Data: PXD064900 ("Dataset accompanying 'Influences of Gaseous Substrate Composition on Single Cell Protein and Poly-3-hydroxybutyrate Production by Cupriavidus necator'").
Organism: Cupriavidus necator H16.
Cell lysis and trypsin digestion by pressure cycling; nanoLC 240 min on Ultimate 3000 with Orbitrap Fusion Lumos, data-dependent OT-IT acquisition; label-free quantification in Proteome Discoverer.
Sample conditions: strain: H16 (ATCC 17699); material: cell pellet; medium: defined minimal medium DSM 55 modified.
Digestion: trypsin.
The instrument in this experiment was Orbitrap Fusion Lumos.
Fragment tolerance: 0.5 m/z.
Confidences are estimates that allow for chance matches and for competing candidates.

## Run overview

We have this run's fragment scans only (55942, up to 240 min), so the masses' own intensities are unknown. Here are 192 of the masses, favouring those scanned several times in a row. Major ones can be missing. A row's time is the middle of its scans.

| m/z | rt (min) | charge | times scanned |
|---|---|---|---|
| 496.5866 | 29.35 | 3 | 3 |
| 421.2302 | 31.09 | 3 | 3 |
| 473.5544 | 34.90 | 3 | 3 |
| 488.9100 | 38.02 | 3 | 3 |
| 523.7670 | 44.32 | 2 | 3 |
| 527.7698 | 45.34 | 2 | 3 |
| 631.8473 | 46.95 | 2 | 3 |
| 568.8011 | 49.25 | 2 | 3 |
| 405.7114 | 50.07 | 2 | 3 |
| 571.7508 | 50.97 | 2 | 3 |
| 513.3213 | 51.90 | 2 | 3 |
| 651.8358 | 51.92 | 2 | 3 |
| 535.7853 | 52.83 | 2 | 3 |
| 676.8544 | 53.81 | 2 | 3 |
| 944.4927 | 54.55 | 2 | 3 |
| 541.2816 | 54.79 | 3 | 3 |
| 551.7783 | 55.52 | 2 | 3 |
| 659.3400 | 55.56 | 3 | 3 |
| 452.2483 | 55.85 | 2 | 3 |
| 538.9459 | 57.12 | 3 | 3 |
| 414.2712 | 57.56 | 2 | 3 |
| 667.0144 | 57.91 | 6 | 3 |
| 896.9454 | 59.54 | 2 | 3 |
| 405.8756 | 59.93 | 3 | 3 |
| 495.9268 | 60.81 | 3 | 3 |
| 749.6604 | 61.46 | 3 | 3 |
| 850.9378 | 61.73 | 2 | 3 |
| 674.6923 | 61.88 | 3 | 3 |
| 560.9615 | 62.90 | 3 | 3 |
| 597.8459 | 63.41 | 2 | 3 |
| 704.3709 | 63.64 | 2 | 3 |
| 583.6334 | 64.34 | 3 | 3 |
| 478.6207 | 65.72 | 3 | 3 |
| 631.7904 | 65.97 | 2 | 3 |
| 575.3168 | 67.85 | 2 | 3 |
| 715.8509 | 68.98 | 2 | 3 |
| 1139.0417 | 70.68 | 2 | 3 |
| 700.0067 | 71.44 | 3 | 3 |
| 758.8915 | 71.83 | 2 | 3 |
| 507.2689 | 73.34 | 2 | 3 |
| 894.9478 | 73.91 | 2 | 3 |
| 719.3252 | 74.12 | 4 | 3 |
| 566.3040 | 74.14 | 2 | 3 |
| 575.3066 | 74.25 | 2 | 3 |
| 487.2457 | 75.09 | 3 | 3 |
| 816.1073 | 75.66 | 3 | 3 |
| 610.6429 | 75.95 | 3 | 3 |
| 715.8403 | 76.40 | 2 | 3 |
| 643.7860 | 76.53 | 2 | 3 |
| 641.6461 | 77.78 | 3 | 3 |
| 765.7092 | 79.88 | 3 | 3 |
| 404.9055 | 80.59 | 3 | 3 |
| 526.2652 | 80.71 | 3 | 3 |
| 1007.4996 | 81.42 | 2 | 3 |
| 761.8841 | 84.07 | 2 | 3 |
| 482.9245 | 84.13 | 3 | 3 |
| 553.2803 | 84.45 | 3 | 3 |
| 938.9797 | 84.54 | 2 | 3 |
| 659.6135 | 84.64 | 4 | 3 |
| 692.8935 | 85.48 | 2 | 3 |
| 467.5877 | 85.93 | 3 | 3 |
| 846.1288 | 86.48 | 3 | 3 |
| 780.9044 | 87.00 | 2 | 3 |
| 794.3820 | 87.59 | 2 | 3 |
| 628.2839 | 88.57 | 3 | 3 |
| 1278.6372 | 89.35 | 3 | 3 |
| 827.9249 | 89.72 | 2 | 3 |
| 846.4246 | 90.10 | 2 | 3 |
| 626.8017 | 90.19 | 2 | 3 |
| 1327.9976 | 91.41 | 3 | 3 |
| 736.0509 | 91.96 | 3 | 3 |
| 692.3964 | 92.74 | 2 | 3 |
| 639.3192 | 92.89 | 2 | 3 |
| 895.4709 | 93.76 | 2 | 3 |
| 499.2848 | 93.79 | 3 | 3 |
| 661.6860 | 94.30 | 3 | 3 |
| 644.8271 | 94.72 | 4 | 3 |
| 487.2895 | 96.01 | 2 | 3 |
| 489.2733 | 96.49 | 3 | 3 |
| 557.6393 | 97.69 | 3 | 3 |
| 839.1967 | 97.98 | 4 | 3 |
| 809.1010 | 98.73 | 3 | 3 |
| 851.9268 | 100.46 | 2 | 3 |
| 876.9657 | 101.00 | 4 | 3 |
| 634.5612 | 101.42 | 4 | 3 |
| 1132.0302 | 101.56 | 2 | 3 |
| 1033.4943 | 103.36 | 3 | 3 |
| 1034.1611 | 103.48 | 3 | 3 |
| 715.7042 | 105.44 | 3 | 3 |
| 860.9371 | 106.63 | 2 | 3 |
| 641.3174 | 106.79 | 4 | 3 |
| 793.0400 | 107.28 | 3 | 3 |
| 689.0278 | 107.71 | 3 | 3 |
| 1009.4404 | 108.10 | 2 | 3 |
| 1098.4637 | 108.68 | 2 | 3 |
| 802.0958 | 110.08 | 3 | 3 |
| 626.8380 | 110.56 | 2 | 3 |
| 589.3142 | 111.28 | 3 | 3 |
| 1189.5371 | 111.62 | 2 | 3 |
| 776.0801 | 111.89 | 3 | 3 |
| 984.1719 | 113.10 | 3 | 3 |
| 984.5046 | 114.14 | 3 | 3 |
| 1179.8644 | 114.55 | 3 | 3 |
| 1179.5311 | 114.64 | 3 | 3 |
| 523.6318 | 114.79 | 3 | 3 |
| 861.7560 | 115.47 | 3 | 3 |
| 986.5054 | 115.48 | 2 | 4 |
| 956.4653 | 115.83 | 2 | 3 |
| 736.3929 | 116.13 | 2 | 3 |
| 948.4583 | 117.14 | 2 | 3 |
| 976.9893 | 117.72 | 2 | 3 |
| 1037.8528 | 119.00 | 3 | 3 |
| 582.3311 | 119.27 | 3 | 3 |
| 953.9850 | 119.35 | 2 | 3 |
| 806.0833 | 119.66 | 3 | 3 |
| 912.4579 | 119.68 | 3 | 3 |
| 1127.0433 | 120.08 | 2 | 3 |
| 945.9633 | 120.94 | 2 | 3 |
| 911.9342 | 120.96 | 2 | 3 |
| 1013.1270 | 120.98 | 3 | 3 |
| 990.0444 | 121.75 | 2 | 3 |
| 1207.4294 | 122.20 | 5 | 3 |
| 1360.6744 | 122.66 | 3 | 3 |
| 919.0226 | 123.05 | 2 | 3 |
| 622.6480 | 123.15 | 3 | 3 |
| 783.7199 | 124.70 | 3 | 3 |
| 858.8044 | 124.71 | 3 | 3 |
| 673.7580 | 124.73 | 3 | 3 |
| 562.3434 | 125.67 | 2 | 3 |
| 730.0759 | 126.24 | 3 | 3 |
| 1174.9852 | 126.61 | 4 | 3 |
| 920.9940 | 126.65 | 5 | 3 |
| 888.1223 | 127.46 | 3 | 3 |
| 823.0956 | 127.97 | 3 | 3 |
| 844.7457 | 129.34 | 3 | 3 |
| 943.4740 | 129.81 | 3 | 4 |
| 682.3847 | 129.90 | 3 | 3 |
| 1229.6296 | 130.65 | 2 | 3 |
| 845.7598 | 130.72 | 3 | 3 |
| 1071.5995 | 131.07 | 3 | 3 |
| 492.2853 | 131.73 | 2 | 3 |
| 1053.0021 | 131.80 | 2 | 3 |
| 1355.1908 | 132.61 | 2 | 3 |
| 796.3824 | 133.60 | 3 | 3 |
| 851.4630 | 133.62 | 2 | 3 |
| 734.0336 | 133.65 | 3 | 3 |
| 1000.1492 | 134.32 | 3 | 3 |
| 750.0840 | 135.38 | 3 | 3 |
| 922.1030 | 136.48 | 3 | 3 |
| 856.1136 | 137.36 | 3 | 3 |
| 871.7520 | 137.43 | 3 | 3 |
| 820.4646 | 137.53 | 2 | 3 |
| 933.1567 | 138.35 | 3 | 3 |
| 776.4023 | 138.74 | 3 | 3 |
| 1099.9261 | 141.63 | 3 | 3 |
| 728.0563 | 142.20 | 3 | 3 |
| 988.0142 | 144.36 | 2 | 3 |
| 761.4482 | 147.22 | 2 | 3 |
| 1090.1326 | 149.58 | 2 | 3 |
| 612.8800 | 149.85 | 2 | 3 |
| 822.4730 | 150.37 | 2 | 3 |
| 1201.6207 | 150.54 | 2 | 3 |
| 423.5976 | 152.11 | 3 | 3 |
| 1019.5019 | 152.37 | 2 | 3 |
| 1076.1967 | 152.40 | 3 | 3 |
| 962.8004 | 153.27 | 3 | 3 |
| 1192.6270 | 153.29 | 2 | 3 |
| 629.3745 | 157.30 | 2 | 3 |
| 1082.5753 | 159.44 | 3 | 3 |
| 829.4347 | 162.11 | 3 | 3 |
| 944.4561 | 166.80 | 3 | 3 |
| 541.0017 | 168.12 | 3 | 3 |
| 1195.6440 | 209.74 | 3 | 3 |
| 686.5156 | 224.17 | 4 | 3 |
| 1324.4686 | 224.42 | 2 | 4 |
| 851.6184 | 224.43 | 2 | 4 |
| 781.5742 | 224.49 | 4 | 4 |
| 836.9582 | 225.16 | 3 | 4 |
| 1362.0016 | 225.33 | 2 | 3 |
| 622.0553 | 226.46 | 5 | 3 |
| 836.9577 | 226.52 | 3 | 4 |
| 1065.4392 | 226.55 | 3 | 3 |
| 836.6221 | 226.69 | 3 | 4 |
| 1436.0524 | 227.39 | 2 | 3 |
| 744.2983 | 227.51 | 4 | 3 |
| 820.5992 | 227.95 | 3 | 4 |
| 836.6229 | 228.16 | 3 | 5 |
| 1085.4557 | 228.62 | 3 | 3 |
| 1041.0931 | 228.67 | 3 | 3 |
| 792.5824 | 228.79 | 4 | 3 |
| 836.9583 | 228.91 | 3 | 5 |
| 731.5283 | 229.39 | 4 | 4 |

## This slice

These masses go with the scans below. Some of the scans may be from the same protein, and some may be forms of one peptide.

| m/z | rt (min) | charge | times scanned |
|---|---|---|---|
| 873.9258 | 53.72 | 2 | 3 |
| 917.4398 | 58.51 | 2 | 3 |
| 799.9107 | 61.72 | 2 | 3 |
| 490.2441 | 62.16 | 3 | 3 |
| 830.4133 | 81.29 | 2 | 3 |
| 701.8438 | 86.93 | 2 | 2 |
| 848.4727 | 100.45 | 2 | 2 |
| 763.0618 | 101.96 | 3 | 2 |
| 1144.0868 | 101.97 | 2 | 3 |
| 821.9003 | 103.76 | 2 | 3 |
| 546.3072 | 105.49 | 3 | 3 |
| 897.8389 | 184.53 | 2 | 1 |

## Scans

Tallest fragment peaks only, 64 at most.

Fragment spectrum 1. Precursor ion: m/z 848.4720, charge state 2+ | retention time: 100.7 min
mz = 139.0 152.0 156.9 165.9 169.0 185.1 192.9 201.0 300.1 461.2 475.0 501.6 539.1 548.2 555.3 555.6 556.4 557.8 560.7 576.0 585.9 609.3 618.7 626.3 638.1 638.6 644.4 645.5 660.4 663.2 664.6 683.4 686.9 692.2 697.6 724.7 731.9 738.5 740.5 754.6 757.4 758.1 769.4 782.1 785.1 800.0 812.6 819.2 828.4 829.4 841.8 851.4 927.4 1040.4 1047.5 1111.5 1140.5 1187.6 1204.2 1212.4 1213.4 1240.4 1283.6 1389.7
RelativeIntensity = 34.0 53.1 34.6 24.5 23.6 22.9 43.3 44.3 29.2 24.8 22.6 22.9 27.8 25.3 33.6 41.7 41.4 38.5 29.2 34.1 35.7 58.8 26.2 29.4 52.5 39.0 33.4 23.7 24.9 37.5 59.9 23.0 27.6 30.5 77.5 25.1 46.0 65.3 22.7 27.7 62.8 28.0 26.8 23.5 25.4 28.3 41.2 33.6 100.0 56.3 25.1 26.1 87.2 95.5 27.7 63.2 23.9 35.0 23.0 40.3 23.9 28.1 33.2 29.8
Interpreted peaks: 757.4: y7 | 828.4: y8 +A | 927.4: y9 +V | 1040.4: y10 +L | 1111.5: y11 +A | 1212.4: y12 +T | 1283.6: y13 +A | 300.1: b3 +VAE | 769.4: b8 | 1140.5: b12 | 156.9: y1-H2O | 539.1: y5-NH3 | 626.3: y6-NH3 | 754.6: y15-H2O++ | 638.1: b7-H2O | 556.4: y5 or y11++ | 829.4: y8 iso1 | 1213.4: y12 iso1
Peptide: VAELATALVANSPNAVR
Estimated confidence: 99%
Close rivals: -

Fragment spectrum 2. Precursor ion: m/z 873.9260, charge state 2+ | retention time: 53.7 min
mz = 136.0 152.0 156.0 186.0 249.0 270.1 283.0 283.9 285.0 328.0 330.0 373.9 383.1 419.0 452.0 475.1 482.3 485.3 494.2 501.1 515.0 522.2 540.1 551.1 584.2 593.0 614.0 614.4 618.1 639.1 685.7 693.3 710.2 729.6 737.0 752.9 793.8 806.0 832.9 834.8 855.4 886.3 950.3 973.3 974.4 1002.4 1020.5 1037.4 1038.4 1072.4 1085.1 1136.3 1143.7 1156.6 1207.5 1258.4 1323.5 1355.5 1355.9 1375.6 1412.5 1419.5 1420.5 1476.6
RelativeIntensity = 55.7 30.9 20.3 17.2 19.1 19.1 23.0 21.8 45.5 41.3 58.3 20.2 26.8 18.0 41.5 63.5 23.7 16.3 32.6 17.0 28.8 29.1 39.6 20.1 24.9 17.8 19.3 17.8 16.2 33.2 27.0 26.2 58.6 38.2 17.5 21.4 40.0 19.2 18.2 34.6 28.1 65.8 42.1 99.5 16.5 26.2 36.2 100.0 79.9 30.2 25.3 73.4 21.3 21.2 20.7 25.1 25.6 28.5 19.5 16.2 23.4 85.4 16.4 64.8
Interpreted peaks: 373.9: y3 +QAR | 475.1: y4 +T | 950.3: y8 | 1037.4: y9 +S | 1136.3: y10 +V | 1207.5: y11 +A | 1419.5: y13 +PD | 1476.6: y14 +G | 328.0: b4 | 540.1: b6 +PD | 710.2: b8 +AV | 522.2: b6-H2O | 593.0: b7-H2O | 693.3: b8-NH3 | 1355.5: b14-H2O | 1038.4: y9 iso1 | 1420.5: y13 iso1
Peptide: AAQGPDAVSTM(+15.99)QVTQAR
Estimated confidence: 99%
Close rivals: -

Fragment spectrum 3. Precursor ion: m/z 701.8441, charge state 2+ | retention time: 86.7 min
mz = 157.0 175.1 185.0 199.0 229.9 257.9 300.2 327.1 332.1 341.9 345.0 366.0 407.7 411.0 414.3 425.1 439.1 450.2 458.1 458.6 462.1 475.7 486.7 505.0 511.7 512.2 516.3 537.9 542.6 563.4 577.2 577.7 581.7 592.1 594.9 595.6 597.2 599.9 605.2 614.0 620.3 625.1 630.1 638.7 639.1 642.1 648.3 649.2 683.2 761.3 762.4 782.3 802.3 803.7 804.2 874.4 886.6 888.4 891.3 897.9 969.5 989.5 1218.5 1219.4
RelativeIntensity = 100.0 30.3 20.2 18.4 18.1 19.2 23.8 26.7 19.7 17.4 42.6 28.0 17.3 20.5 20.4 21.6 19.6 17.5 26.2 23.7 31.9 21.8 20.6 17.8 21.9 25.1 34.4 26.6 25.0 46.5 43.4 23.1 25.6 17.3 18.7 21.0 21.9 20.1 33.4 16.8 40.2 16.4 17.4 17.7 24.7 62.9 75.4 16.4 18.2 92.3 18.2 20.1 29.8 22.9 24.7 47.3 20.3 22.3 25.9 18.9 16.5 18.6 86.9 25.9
Interpreted peaks: 175.1: y1 +R | 462.1: y4 +TAD | 577.2: y5 +D | 648.3: y6 +A | 761.3: y7 +L | 874.4: y8 +L | 989.5: y9 +D | 1218.5: y11 +DN | 185.0: b2 +AI | 300.2: b3 +D | 642.1: b6 +NDL | 512.2: b5-NH3 | 157.0: a2 or y1-H2O | 649.2: y6 iso1 | 762.4: y7 iso1 | 1219.4: y11 iso1
Peptide: AIDNDLLADTADR
Estimated confidence: 99%
Close rivals: -

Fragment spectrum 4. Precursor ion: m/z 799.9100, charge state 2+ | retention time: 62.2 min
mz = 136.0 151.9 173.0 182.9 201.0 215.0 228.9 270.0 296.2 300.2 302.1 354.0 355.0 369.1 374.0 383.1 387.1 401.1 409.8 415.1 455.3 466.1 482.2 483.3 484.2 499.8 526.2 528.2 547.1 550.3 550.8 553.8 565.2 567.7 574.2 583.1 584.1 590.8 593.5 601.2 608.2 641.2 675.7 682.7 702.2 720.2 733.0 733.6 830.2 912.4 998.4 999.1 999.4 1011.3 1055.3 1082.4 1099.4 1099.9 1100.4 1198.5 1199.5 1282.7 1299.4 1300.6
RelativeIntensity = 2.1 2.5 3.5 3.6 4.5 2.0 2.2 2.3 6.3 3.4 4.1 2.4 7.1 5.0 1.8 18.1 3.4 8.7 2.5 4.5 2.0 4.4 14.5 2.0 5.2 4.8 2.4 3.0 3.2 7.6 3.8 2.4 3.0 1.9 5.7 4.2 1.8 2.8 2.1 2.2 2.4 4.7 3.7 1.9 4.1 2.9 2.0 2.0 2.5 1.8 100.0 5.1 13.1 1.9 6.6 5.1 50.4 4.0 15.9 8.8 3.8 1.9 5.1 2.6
Interpreted peaks: 374.0: y3 +AQR | 574.2: y5 +AE | 702.2: y6 +Q | 830.2: y7 +Q | 998.4: y9 +PA | 499.8: y9++ | 1099.4: y10 +T | 550.3: y10++ | 1198.5: y11 +V | 300.2: b3 +ADL | 401.1: b4 +T | 601.2: b6 +VT | 1082.4: y10-NH3 | 383.1: b4-H2O | 482.2: b5-H2O | 583.1: b6-H2O | 483.3: b5-H2O iso1 | 584.1: b6-H2O iso1 | 1199.5: y11 iso1
Peptide: ADLTVTPAQQAEAQR
Estimated confidence: 99%
Close rivals: -

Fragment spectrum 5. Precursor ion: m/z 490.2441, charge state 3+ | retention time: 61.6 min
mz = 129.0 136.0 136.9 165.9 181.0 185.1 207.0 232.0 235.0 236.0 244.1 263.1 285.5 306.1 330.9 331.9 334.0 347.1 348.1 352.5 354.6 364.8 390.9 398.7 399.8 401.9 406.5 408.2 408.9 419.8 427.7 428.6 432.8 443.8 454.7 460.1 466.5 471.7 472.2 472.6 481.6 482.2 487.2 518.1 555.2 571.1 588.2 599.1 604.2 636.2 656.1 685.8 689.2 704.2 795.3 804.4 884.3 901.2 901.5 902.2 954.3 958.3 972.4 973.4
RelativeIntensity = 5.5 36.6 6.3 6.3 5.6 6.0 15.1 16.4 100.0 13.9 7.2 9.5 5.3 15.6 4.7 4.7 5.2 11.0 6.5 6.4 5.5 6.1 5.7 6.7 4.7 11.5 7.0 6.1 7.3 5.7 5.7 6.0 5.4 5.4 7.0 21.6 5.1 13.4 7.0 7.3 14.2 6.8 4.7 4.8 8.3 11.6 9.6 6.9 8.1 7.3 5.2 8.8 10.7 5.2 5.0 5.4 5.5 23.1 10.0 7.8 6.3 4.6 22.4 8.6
Interpreted peaks: 232.0: y2 +GR | 347.1: y3 +D | 460.1: y4 +L | 588.2: y5 +Q | 689.2: y6 +T | 804.4: y7 +D | 901.2: y8 +P | 972.4: y9 +A | 555.2: y10++ +H | 604.2: y11++ +P | 263.1: b2 +YV | 571.1: y5-NH3 | 235.0: a2 | 136.0: imm. Y | 973.4: y9 iso1
Peptide: YVPHAPDTQLDGR
Estimated confidence: 99%
Close rivals: -

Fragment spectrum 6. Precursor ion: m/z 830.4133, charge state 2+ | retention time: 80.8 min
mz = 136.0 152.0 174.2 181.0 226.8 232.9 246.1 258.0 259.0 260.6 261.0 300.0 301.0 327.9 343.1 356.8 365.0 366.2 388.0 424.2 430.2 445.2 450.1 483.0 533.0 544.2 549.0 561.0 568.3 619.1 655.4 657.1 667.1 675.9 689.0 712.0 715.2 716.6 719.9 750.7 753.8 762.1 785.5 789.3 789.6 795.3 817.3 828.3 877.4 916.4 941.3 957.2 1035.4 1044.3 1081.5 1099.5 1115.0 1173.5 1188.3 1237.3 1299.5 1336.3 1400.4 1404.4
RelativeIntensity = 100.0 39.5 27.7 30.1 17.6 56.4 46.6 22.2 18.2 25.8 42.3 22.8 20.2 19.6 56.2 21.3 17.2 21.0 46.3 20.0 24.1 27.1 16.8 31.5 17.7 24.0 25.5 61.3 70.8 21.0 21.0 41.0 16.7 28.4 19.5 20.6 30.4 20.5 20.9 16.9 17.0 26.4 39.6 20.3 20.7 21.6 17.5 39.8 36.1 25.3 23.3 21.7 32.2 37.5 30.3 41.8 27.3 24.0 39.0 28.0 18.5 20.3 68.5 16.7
Interpreted peaks: 246.1: y2 +AR | 343.1: y3 +P | 568.3: y5 +PQ | 715.2: y6 +M(+15.99) | 828.3: y7 +L | 941.3: y8 +L | 1099.5: y10 +GT | 258.0: b2 +QE | 388.0: b3-NH3 | 544.2: b5-NH3 | 1299.5: b12-H2O | 533.0: a5
Peptide: QEM(+15.99)GVGTLLM(+15.99)PQPAR
Estimated confidence: 99%
Close rivals: -

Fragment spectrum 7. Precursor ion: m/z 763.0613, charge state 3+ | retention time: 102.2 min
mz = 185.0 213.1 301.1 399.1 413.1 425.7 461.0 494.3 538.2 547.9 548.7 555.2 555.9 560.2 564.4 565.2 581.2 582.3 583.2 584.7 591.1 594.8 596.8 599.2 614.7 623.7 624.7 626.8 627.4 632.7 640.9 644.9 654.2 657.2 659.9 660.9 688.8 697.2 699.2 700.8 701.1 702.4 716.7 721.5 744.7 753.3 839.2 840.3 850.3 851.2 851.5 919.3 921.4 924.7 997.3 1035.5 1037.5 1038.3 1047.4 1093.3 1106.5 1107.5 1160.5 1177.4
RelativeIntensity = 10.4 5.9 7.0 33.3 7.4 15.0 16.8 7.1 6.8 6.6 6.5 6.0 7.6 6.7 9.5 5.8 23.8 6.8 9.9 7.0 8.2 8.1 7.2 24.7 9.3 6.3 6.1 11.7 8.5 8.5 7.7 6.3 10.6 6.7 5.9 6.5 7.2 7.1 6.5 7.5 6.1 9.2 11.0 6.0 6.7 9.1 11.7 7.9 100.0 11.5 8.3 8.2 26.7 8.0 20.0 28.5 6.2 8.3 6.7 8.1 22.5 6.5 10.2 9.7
Interpreted peaks: 538.2: y4 | 753.3: y6 +SQ | 850.3: y7 +P | 425.7: y7++ | 921.4: y8 +A | 1035.5: y9 +N | 1106.5: y10 +A | 1177.4: y11 +A | 1093.3: y21++ | 301.1: b3 +TAQ | 599.2: b6 +QGI | 997.3: b10 | 555.9: b11++ +L | 591.1: b12++ +A | 626.8: b13++ +A | 1160.5: y11-NH3 | 581.2: b6-H2O | 582.3: b6-H2O iso1 | 851.2: y7 iso1 | 1107.5: y10 iso1
Peptide: TAQQGIPVSDLAANAPSQYTVR
Estimated confidence: 99%
Close rivals: -

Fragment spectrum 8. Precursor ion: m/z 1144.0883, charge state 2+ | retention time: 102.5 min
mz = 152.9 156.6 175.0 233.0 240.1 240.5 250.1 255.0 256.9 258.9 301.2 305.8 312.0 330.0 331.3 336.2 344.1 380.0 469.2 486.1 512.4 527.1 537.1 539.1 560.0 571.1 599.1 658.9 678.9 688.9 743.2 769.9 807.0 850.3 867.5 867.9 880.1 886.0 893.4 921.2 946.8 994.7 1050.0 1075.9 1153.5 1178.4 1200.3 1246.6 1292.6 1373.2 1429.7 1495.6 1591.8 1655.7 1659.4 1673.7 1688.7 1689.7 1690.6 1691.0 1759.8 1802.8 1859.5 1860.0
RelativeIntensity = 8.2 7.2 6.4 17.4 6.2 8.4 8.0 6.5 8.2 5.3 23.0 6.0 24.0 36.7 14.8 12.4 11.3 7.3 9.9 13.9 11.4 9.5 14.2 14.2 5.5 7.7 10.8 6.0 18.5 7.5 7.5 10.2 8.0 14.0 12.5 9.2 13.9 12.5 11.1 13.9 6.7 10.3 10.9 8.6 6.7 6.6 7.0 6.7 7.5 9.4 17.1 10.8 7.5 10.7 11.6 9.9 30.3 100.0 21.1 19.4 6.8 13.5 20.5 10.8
Same neutral mass as scan 7, in a different charge state and at about the same time. The peaks in common include scan 7's b3, b6, y7 and y8.
Interpreted peaks: 175.0: y1 +R | 850.3: y7 | 921.2: y8 +A | 1591.8: y15 | 1688.7: y16 +P | 301.2: b3 +TAQ | 486.1: b5 +QG | 599.1: b6 +I | 256.9: y2-NH3 | 469.2: b5-NH3 | 571.1: a6 | 1153.5: a12
Peptide: TAQQGIPVSDLAANAPSQYTVR
Estimated confidence: 90%
Close rivals: -

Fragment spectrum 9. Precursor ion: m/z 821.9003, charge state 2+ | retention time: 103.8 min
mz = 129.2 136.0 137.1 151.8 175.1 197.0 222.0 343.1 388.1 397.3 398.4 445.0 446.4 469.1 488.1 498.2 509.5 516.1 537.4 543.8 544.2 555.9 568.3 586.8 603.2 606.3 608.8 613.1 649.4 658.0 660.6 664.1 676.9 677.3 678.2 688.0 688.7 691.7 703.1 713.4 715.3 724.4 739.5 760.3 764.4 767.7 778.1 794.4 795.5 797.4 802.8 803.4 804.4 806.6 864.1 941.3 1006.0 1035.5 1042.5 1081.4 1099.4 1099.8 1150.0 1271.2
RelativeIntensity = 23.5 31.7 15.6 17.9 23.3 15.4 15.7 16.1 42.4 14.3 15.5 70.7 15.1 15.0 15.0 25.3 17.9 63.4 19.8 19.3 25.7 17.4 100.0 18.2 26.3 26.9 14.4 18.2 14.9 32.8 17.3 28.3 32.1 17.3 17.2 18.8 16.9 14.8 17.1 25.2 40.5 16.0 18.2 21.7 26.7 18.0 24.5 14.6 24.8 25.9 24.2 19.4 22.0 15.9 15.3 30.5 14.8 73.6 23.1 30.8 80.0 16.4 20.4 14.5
Compared with scan 6, this peptide measures about 17.03 Da lighter. The peaks in common include that scan's y3, y5, y6, y8 and y10.
Interpreted peaks: 175.1: y1 +R | 343.1: y3 +PA | 568.3: y5 +PQ | 715.3: y6 +M(+15.99) | 941.3: y8 +LL | 1042.5: y9 +T | 1099.4: y10 +G | 388.1: b3 +(-17.03)-QEM(+15.99) | 445.0: b4 +G | 544.2: b5 +V | 797.4: b8-H2O | 516.1: a5
Peptide: (-17.03)-QEM(+15.99)GVGTLLM(+15.99)PQPAR
Estimated confidence: 99%
Close rivals: -

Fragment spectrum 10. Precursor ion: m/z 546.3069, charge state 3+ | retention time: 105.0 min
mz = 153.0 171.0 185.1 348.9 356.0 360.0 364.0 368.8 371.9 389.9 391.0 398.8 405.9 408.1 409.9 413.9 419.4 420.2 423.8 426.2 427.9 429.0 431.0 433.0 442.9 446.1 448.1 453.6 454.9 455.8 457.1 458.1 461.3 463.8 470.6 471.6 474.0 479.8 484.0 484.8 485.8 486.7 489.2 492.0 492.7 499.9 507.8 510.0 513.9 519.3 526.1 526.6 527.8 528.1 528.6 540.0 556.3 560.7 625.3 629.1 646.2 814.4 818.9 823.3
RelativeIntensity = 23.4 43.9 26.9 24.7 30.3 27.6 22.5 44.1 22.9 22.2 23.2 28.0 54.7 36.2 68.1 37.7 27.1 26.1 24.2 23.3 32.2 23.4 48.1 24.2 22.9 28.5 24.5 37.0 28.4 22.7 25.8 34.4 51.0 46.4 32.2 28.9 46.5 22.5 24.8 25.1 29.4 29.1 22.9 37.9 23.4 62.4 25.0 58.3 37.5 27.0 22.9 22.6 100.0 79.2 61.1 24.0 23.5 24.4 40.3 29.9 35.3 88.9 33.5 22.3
Interpreted peaks: 446.1: y4 | 646.2: y6 +EA | 814.4: y8 +PA | 408.1: y8++ | 457.1: y9++ +V | 171.0: b2 +LG | 625.3: b6 | 823.3: b8 +VV | 560.7: b11++ +PAE | 153.0: b2-H2O
Peptide: LGFVHAVVPAEALDAK
Estimated confidence: 90%
Close rivals: -

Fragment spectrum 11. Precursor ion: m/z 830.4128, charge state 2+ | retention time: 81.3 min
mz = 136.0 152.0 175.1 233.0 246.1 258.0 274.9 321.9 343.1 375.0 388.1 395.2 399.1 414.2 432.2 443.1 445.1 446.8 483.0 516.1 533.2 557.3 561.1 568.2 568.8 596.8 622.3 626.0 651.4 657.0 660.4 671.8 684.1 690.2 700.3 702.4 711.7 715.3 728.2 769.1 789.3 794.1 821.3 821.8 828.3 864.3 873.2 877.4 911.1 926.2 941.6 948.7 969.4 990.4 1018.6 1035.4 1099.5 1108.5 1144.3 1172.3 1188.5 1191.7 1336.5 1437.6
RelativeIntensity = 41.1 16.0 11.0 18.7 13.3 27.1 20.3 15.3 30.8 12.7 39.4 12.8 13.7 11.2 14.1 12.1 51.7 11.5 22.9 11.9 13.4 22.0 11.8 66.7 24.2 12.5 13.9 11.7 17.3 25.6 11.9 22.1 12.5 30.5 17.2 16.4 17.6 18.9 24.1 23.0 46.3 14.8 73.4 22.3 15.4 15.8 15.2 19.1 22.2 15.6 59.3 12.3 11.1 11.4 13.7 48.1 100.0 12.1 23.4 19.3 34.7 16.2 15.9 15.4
Same precursor as scan 6. Recurring here: scan 6's b2, y2, y3, y5, y6, y7, y8 and y10.
Interpreted peaks: 175.1: y1 +R | 246.1: y2 +A | 343.1: y3 +P | 568.2: y5 +PQ | 715.3: y6 +M(+15.99) | 828.3: y7 +L | 941.6: y8 +L | 1099.5: y10 +GT | 258.0: b2 +QE | 561.1: b5 +M(+15.99)GV | 388.1: b3-NH3 | 445.1: b4-NH3 | 533.2: a5 | 702.4: b7-NH3 or y13++ | 821.3: precursor-H2O++
Peptide: QEM(+15.99)GVGTLLM(+15.99)PQPAR
Estimated confidence: 99%
Close rivals: -

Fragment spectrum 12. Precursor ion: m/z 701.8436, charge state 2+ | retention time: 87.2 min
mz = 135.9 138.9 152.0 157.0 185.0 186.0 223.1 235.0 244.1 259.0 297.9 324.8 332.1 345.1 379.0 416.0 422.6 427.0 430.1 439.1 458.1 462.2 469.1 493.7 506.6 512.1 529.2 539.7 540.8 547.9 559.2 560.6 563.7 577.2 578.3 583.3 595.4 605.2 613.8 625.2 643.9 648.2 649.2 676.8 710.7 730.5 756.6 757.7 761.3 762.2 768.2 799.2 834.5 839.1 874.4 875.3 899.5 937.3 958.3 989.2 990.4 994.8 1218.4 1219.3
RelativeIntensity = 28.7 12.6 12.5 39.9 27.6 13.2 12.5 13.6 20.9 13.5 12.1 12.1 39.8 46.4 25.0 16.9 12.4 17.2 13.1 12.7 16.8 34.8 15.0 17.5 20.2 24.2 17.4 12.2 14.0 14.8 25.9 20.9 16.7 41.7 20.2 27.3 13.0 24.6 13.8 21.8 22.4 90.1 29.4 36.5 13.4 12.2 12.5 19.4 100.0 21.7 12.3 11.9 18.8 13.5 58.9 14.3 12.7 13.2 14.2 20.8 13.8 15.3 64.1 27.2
The same precursor as scan 3. The peaks in common include that scan's b2, y4, y5, y6, y7, y8 and y11.
Interpreted peaks: 462.2: y4 | 577.2: y5 +D | 648.2: y6 +A | 324.8: y6++ | 761.3: y7 +L | 874.4: y8 +L | 1218.4: y11 +DND | 185.0: b2 +AI | 529.2: b5 +DND | 512.1: b5-NH3 | 625.2: b6-NH3 | 157.0: a2 | 578.3: y5 iso1 | 649.2: y6 iso1 | 762.2: y7 iso1 | 875.3: y8 iso1 | 1219.3: y11 iso1
Peptide: AIDNDLLADTADR
Estimated confidence: 99%
Close rivals: -

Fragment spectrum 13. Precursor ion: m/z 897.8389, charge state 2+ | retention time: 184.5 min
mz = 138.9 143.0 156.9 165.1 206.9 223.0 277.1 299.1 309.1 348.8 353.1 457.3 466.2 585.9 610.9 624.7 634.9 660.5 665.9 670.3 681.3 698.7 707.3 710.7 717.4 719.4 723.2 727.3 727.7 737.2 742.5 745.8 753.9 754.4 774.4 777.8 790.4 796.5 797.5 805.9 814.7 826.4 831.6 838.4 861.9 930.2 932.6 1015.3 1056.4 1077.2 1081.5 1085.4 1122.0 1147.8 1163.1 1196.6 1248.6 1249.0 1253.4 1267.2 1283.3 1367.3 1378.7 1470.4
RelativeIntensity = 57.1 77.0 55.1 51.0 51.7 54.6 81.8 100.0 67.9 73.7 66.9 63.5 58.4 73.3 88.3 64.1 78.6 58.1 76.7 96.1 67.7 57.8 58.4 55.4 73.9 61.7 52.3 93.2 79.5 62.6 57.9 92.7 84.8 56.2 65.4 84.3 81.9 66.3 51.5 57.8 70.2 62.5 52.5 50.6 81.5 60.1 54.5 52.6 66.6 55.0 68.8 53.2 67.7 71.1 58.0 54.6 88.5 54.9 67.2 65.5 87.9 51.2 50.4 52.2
Interpreted peaks: none
Peptide: not identified

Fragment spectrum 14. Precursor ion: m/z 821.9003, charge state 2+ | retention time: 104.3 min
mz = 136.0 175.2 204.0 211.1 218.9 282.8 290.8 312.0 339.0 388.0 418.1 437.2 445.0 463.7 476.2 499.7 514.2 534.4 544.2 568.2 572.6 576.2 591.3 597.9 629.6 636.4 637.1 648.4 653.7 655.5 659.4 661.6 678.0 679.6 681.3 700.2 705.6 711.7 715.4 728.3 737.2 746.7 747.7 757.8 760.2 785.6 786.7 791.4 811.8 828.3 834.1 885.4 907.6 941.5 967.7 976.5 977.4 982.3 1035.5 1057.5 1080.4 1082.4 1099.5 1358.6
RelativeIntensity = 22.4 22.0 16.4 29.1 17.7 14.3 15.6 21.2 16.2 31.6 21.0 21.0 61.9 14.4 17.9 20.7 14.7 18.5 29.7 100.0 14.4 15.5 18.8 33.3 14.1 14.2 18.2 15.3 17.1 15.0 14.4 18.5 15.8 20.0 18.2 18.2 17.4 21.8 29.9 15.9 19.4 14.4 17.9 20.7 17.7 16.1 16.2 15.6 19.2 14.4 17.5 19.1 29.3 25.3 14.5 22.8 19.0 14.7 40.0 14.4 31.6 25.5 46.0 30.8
The same precursor as scan 9. Recurring here: that scan's b3, b4, b5, y1, y5, y6, y8 and y10.
Interpreted peaks: 175.2: y1 +R | 568.2: y5 | 715.4: y6 +M(+15.99) | 828.3: y7 +L | 941.5: y8 +L | 1099.5: y10 +GT | 388.0: b3 +(-17.03)-QEM(+15.99) | 445.0: b4 +G | 544.2: b5 +V | 1057.5: b10-H2O
Peptide: (-17.03)-QEM(+15.99)GVGTLLM(+15.99)PQPAR
Estimated confidence: 99%
Close rivals: -

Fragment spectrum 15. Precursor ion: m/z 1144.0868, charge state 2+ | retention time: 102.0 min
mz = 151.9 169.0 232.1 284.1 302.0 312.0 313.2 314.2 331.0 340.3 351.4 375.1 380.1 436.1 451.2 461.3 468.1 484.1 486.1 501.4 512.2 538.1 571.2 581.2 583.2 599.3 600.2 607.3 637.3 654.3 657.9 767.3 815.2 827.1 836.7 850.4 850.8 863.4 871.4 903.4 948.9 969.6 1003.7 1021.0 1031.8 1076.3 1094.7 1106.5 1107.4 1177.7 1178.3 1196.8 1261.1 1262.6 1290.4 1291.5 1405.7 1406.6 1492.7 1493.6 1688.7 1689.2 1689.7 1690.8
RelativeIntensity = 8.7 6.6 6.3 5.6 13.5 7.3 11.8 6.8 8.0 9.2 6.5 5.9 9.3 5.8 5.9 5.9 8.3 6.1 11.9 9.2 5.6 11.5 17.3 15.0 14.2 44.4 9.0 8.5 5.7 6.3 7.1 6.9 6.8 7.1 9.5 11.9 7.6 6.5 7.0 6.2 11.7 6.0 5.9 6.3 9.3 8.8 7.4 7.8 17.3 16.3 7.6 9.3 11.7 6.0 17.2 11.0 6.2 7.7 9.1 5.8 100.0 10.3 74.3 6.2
The same precursor as scan 8. The peaks in common include scan 8's b5, b6, y7 and y16.
Interpreted peaks: 375.1: y3 +TVR | 538.1: y4 +Y | 850.4: y7 +PSQ | 1106.5: y10 +ANA | 1177.7: y11 +A | 1290.4: y12 +L | 1405.7: y13 +D | 1492.7: y14 +S | 1688.7: y16 +PV | 486.1: b5 | 599.3: b6 +I | 903.4: y8-H2O | 284.1: b3-NH3 | 468.1: b5-H2O | 581.2: b6-H2O | 571.2: a6 | 767.3: a8 | 969.6: a10 | 600.2: b6 iso1 | 1291.5: y12 iso1 | 1493.6: y14 iso1
Peptide: TAQQGIPVSDLAANAPSQYTVR
Estimated confidence: 90%
Close rivals: -

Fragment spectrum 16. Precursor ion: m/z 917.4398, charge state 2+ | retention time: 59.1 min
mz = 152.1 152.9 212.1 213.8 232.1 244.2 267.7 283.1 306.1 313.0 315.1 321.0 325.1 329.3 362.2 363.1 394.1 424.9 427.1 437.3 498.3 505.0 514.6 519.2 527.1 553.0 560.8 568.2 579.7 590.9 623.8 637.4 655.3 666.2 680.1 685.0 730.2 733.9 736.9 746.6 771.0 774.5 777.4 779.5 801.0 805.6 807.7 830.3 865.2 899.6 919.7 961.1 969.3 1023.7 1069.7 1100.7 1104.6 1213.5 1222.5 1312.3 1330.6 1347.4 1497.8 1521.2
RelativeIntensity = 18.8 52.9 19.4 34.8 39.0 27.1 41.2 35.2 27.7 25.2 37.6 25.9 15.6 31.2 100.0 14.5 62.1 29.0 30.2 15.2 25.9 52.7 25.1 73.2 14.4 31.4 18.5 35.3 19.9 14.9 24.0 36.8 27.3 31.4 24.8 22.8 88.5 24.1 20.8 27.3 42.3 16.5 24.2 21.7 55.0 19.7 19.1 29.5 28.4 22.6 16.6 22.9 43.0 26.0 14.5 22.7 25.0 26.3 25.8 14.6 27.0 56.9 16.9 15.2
Interpreted peaks: 321.0: y4 | 505.0: y6 +PS | 730.2: y9 +PGA | 801.0: y10 +A | 969.3: y12 +PA | 424.9: b5 | 865.2: b10 | 680.1: b8-NH3 | 1312.3: b16-NH3
Peptide: GQAAPGSQPAPAAPGAPSTSGG
Estimated confidence: 90%
Close rivals: -

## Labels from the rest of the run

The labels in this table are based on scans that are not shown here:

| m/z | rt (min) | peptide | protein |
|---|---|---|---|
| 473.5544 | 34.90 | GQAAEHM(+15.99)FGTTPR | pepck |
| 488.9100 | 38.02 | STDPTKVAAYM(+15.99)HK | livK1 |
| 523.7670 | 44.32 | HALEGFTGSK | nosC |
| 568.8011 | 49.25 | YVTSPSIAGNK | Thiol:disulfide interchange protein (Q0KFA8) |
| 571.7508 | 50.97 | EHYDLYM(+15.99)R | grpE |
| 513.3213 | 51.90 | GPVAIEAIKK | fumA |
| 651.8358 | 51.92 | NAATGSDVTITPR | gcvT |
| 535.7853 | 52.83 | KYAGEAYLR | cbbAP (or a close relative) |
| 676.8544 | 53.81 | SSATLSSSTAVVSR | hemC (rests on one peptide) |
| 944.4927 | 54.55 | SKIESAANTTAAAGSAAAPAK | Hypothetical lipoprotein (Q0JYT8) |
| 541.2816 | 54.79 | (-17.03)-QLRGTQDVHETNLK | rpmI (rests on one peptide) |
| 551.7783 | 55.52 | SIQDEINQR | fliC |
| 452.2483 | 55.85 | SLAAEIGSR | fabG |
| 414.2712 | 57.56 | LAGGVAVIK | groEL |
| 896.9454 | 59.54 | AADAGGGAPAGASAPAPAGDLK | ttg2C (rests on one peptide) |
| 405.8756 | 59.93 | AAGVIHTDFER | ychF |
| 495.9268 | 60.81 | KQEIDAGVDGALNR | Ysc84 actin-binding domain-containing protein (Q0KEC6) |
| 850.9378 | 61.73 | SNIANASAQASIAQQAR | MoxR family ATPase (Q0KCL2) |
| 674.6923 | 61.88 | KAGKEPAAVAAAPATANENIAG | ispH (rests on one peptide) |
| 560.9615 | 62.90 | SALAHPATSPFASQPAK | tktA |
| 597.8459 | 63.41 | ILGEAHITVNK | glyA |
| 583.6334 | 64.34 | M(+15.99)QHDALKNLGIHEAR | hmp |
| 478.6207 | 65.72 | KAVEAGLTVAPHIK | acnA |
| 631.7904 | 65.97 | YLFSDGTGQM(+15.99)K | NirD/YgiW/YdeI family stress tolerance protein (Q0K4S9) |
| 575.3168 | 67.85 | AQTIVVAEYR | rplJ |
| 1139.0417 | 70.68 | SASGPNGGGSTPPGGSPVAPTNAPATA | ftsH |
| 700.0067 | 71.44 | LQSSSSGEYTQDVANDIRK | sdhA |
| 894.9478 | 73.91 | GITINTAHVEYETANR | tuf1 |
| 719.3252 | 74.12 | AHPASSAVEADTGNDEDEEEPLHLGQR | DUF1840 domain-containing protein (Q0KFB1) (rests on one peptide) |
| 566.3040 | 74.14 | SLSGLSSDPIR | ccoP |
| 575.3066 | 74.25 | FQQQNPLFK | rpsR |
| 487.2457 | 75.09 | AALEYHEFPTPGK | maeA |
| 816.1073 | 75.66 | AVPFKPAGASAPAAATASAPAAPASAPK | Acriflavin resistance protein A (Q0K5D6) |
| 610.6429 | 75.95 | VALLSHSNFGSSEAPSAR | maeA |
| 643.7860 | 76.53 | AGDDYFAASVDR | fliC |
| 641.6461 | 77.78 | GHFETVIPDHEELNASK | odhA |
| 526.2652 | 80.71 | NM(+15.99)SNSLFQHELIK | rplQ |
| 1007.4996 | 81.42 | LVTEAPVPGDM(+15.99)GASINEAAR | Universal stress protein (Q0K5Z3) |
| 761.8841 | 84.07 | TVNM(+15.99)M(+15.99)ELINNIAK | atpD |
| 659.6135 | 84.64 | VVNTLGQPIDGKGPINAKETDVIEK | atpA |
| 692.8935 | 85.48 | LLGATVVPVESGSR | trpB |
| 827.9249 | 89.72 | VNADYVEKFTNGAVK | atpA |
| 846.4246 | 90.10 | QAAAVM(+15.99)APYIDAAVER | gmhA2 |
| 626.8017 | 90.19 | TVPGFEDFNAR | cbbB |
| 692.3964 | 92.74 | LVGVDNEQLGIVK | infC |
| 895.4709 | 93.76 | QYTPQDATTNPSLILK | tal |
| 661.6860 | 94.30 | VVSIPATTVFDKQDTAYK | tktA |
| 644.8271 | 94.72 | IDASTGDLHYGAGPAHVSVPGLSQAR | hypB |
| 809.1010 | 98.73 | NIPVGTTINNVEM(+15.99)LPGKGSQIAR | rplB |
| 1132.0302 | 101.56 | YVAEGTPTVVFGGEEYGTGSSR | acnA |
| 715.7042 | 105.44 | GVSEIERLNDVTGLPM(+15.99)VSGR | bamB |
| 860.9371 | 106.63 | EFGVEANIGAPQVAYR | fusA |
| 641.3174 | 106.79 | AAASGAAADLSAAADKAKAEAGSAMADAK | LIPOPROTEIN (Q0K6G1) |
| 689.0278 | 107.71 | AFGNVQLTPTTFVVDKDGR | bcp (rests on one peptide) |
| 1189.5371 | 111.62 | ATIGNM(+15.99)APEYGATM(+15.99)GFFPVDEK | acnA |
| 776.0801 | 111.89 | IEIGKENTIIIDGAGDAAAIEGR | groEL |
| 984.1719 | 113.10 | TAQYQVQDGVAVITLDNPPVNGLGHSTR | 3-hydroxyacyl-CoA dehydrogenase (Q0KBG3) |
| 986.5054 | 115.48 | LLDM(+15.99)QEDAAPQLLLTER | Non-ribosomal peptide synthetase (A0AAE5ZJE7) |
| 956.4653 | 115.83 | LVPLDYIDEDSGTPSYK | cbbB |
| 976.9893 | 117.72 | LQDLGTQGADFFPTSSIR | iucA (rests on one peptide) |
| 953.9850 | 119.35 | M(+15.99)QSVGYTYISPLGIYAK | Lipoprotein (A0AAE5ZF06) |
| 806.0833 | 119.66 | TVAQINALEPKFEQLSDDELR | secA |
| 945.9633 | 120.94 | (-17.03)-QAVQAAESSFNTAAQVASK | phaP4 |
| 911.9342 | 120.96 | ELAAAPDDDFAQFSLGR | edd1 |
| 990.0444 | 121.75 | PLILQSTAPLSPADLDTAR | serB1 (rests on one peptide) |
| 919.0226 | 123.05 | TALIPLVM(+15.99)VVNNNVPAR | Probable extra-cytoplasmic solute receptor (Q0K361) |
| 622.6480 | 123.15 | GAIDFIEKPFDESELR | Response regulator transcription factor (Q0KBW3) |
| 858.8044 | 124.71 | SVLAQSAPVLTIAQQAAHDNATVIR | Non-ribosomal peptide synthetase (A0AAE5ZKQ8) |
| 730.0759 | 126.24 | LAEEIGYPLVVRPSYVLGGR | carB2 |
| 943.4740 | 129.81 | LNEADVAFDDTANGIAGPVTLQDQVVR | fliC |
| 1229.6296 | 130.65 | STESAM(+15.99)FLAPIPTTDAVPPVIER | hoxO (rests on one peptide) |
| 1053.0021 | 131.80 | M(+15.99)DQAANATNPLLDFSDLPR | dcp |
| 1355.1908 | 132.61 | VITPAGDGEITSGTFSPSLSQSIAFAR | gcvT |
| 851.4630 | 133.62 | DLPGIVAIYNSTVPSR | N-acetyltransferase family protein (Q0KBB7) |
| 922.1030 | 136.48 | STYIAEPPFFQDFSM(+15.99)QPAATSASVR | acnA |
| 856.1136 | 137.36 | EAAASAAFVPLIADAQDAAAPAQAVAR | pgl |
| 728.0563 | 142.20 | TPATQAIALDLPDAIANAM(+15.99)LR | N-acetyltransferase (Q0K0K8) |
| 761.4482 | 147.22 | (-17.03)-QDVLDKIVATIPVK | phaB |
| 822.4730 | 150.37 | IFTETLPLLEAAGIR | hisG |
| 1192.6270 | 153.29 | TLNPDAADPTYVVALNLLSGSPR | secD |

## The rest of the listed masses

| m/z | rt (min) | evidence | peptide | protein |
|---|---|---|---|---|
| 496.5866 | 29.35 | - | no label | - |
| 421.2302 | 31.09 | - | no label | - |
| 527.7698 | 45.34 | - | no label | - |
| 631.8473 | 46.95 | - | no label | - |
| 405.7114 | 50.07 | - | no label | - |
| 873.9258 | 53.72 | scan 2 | AAQGPDAVSTM(+15.99)QVTQAR | LysM peptidoglycan-binding domain-containing protein (Q0K5G4) |
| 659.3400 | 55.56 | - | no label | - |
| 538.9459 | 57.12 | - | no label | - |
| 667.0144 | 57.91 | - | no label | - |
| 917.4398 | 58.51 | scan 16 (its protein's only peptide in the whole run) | GQAAPGSQPAPAAPGAPSTSGG | Ca2+ sensor (EF-Hand superfamily) (Q0K5Y1) (rests on one peptide) |
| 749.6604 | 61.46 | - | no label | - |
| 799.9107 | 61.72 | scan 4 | ADLTVTPAQQAEAQR | LysM peptidoglycan-binding domain-containing protein (Q0K5G4) |
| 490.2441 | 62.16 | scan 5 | YVPHAPDTQLDGR | LysM peptidoglycan-binding domain-containing protein (Q0K5G4) |
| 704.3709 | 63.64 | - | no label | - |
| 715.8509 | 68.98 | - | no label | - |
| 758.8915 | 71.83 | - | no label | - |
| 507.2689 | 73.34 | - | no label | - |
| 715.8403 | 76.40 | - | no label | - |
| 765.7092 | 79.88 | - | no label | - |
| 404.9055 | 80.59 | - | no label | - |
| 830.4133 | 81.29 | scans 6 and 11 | QEM(+15.99)GVGTLLM(+15.99)PQPAR | LysM peptidoglycan-binding domain-containing protein (Q0K5G4) |
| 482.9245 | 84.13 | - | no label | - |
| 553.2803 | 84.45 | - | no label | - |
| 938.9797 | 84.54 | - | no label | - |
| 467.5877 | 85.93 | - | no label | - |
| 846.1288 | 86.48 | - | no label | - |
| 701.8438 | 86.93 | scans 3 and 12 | AIDNDLLADTADR | Enoyl-CoA hydratase/carnithine racemase (Q0KF90) |
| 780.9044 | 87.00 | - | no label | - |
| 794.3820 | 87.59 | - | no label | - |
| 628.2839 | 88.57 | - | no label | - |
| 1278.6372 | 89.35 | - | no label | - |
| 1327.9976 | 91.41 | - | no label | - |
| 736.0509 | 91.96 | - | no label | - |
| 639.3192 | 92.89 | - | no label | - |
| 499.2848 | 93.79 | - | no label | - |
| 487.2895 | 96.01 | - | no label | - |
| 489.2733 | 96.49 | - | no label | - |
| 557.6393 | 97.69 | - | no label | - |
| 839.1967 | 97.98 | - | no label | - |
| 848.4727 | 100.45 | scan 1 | VAELATALVANSPNAVR | Enoyl-CoA hydratase/carnithine racemase (Q0KF90) |
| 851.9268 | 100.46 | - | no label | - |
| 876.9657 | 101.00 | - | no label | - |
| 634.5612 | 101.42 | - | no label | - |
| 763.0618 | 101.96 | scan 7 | TAQQGIPVSDLAANAPSQYTVR | LysM peptidoglycan-binding domain-containing protein (Q0K5G4) |
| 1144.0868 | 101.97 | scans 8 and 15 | TAQQGIPVSDLAANAPSQYTVR | LysM peptidoglycan-binding domain-containing protein (Q0K5G4) |
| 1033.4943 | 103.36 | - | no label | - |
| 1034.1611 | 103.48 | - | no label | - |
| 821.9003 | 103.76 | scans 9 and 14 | (-17.03)-QEM(+15.99)GVGTLLM(+15.99)PQPAR | LysM peptidoglycan-binding domain-containing protein (Q0K5G4) |
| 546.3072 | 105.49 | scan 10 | LGFVHAVVPAEALDAK | Enoyl-CoA hydratase/carnithine racemase (Q0KF90) |
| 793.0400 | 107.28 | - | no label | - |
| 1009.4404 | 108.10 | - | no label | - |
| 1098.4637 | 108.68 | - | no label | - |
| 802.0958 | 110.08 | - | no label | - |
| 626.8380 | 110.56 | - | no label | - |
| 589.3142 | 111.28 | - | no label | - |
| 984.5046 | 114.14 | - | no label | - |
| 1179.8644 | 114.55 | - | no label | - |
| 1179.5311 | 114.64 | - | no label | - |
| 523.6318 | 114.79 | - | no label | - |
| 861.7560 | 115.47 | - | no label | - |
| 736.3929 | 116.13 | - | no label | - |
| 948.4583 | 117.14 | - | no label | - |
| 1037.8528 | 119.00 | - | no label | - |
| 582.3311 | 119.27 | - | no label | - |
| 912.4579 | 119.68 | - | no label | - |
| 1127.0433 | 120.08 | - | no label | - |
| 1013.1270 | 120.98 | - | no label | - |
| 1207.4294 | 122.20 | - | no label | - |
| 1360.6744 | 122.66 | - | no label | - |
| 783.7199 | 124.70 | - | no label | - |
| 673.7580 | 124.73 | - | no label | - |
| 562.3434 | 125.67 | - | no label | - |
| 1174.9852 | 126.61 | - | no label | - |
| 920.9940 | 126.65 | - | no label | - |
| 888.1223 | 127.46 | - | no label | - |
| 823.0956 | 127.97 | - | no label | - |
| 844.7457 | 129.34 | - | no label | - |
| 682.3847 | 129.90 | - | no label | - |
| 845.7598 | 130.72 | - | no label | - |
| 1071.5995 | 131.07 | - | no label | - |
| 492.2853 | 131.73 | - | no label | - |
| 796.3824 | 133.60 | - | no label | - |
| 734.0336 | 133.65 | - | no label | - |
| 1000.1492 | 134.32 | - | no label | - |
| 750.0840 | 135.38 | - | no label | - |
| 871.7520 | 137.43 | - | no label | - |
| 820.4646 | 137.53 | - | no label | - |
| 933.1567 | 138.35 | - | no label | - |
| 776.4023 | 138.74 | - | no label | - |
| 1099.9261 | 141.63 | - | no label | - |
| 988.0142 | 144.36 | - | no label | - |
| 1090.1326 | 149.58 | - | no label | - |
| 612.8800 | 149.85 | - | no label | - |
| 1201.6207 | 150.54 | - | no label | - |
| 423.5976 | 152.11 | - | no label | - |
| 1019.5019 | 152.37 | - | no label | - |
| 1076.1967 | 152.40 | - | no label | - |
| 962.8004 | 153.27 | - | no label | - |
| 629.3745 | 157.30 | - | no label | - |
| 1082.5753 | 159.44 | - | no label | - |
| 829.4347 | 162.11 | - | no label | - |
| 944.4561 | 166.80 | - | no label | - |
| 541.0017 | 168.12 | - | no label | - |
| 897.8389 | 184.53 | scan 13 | no label | - |
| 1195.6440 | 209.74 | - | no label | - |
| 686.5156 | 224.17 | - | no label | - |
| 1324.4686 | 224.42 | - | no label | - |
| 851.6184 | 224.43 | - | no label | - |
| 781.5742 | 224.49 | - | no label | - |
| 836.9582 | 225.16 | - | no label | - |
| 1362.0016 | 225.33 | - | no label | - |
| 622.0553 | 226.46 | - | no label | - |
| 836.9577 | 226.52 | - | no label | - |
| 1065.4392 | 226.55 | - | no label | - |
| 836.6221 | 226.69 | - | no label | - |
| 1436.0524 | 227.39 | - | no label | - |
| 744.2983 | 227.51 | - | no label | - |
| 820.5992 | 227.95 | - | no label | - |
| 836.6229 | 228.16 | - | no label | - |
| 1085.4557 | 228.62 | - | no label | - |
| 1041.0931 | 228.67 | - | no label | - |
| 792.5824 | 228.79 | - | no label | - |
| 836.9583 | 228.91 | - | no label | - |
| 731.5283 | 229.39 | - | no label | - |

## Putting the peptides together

- Scans 1, 3, 10 and 12: 3 peptides of Enoyl-CoA hydratase/carnithine racemase (H16_A0179, Q0KF90). These scans cover residues 177-209 and 222-234 of its 262 residues.
- Scans 2, 4, 5, 6, 7, 8, 9, 11, 14 and 15: 5 peptides of LysM peptidoglycan-binding domain-containing protein (H16_A3701, Q0K5G4). These scans cover residues 44-80, 252-283 and 288-300 of its 393 residues.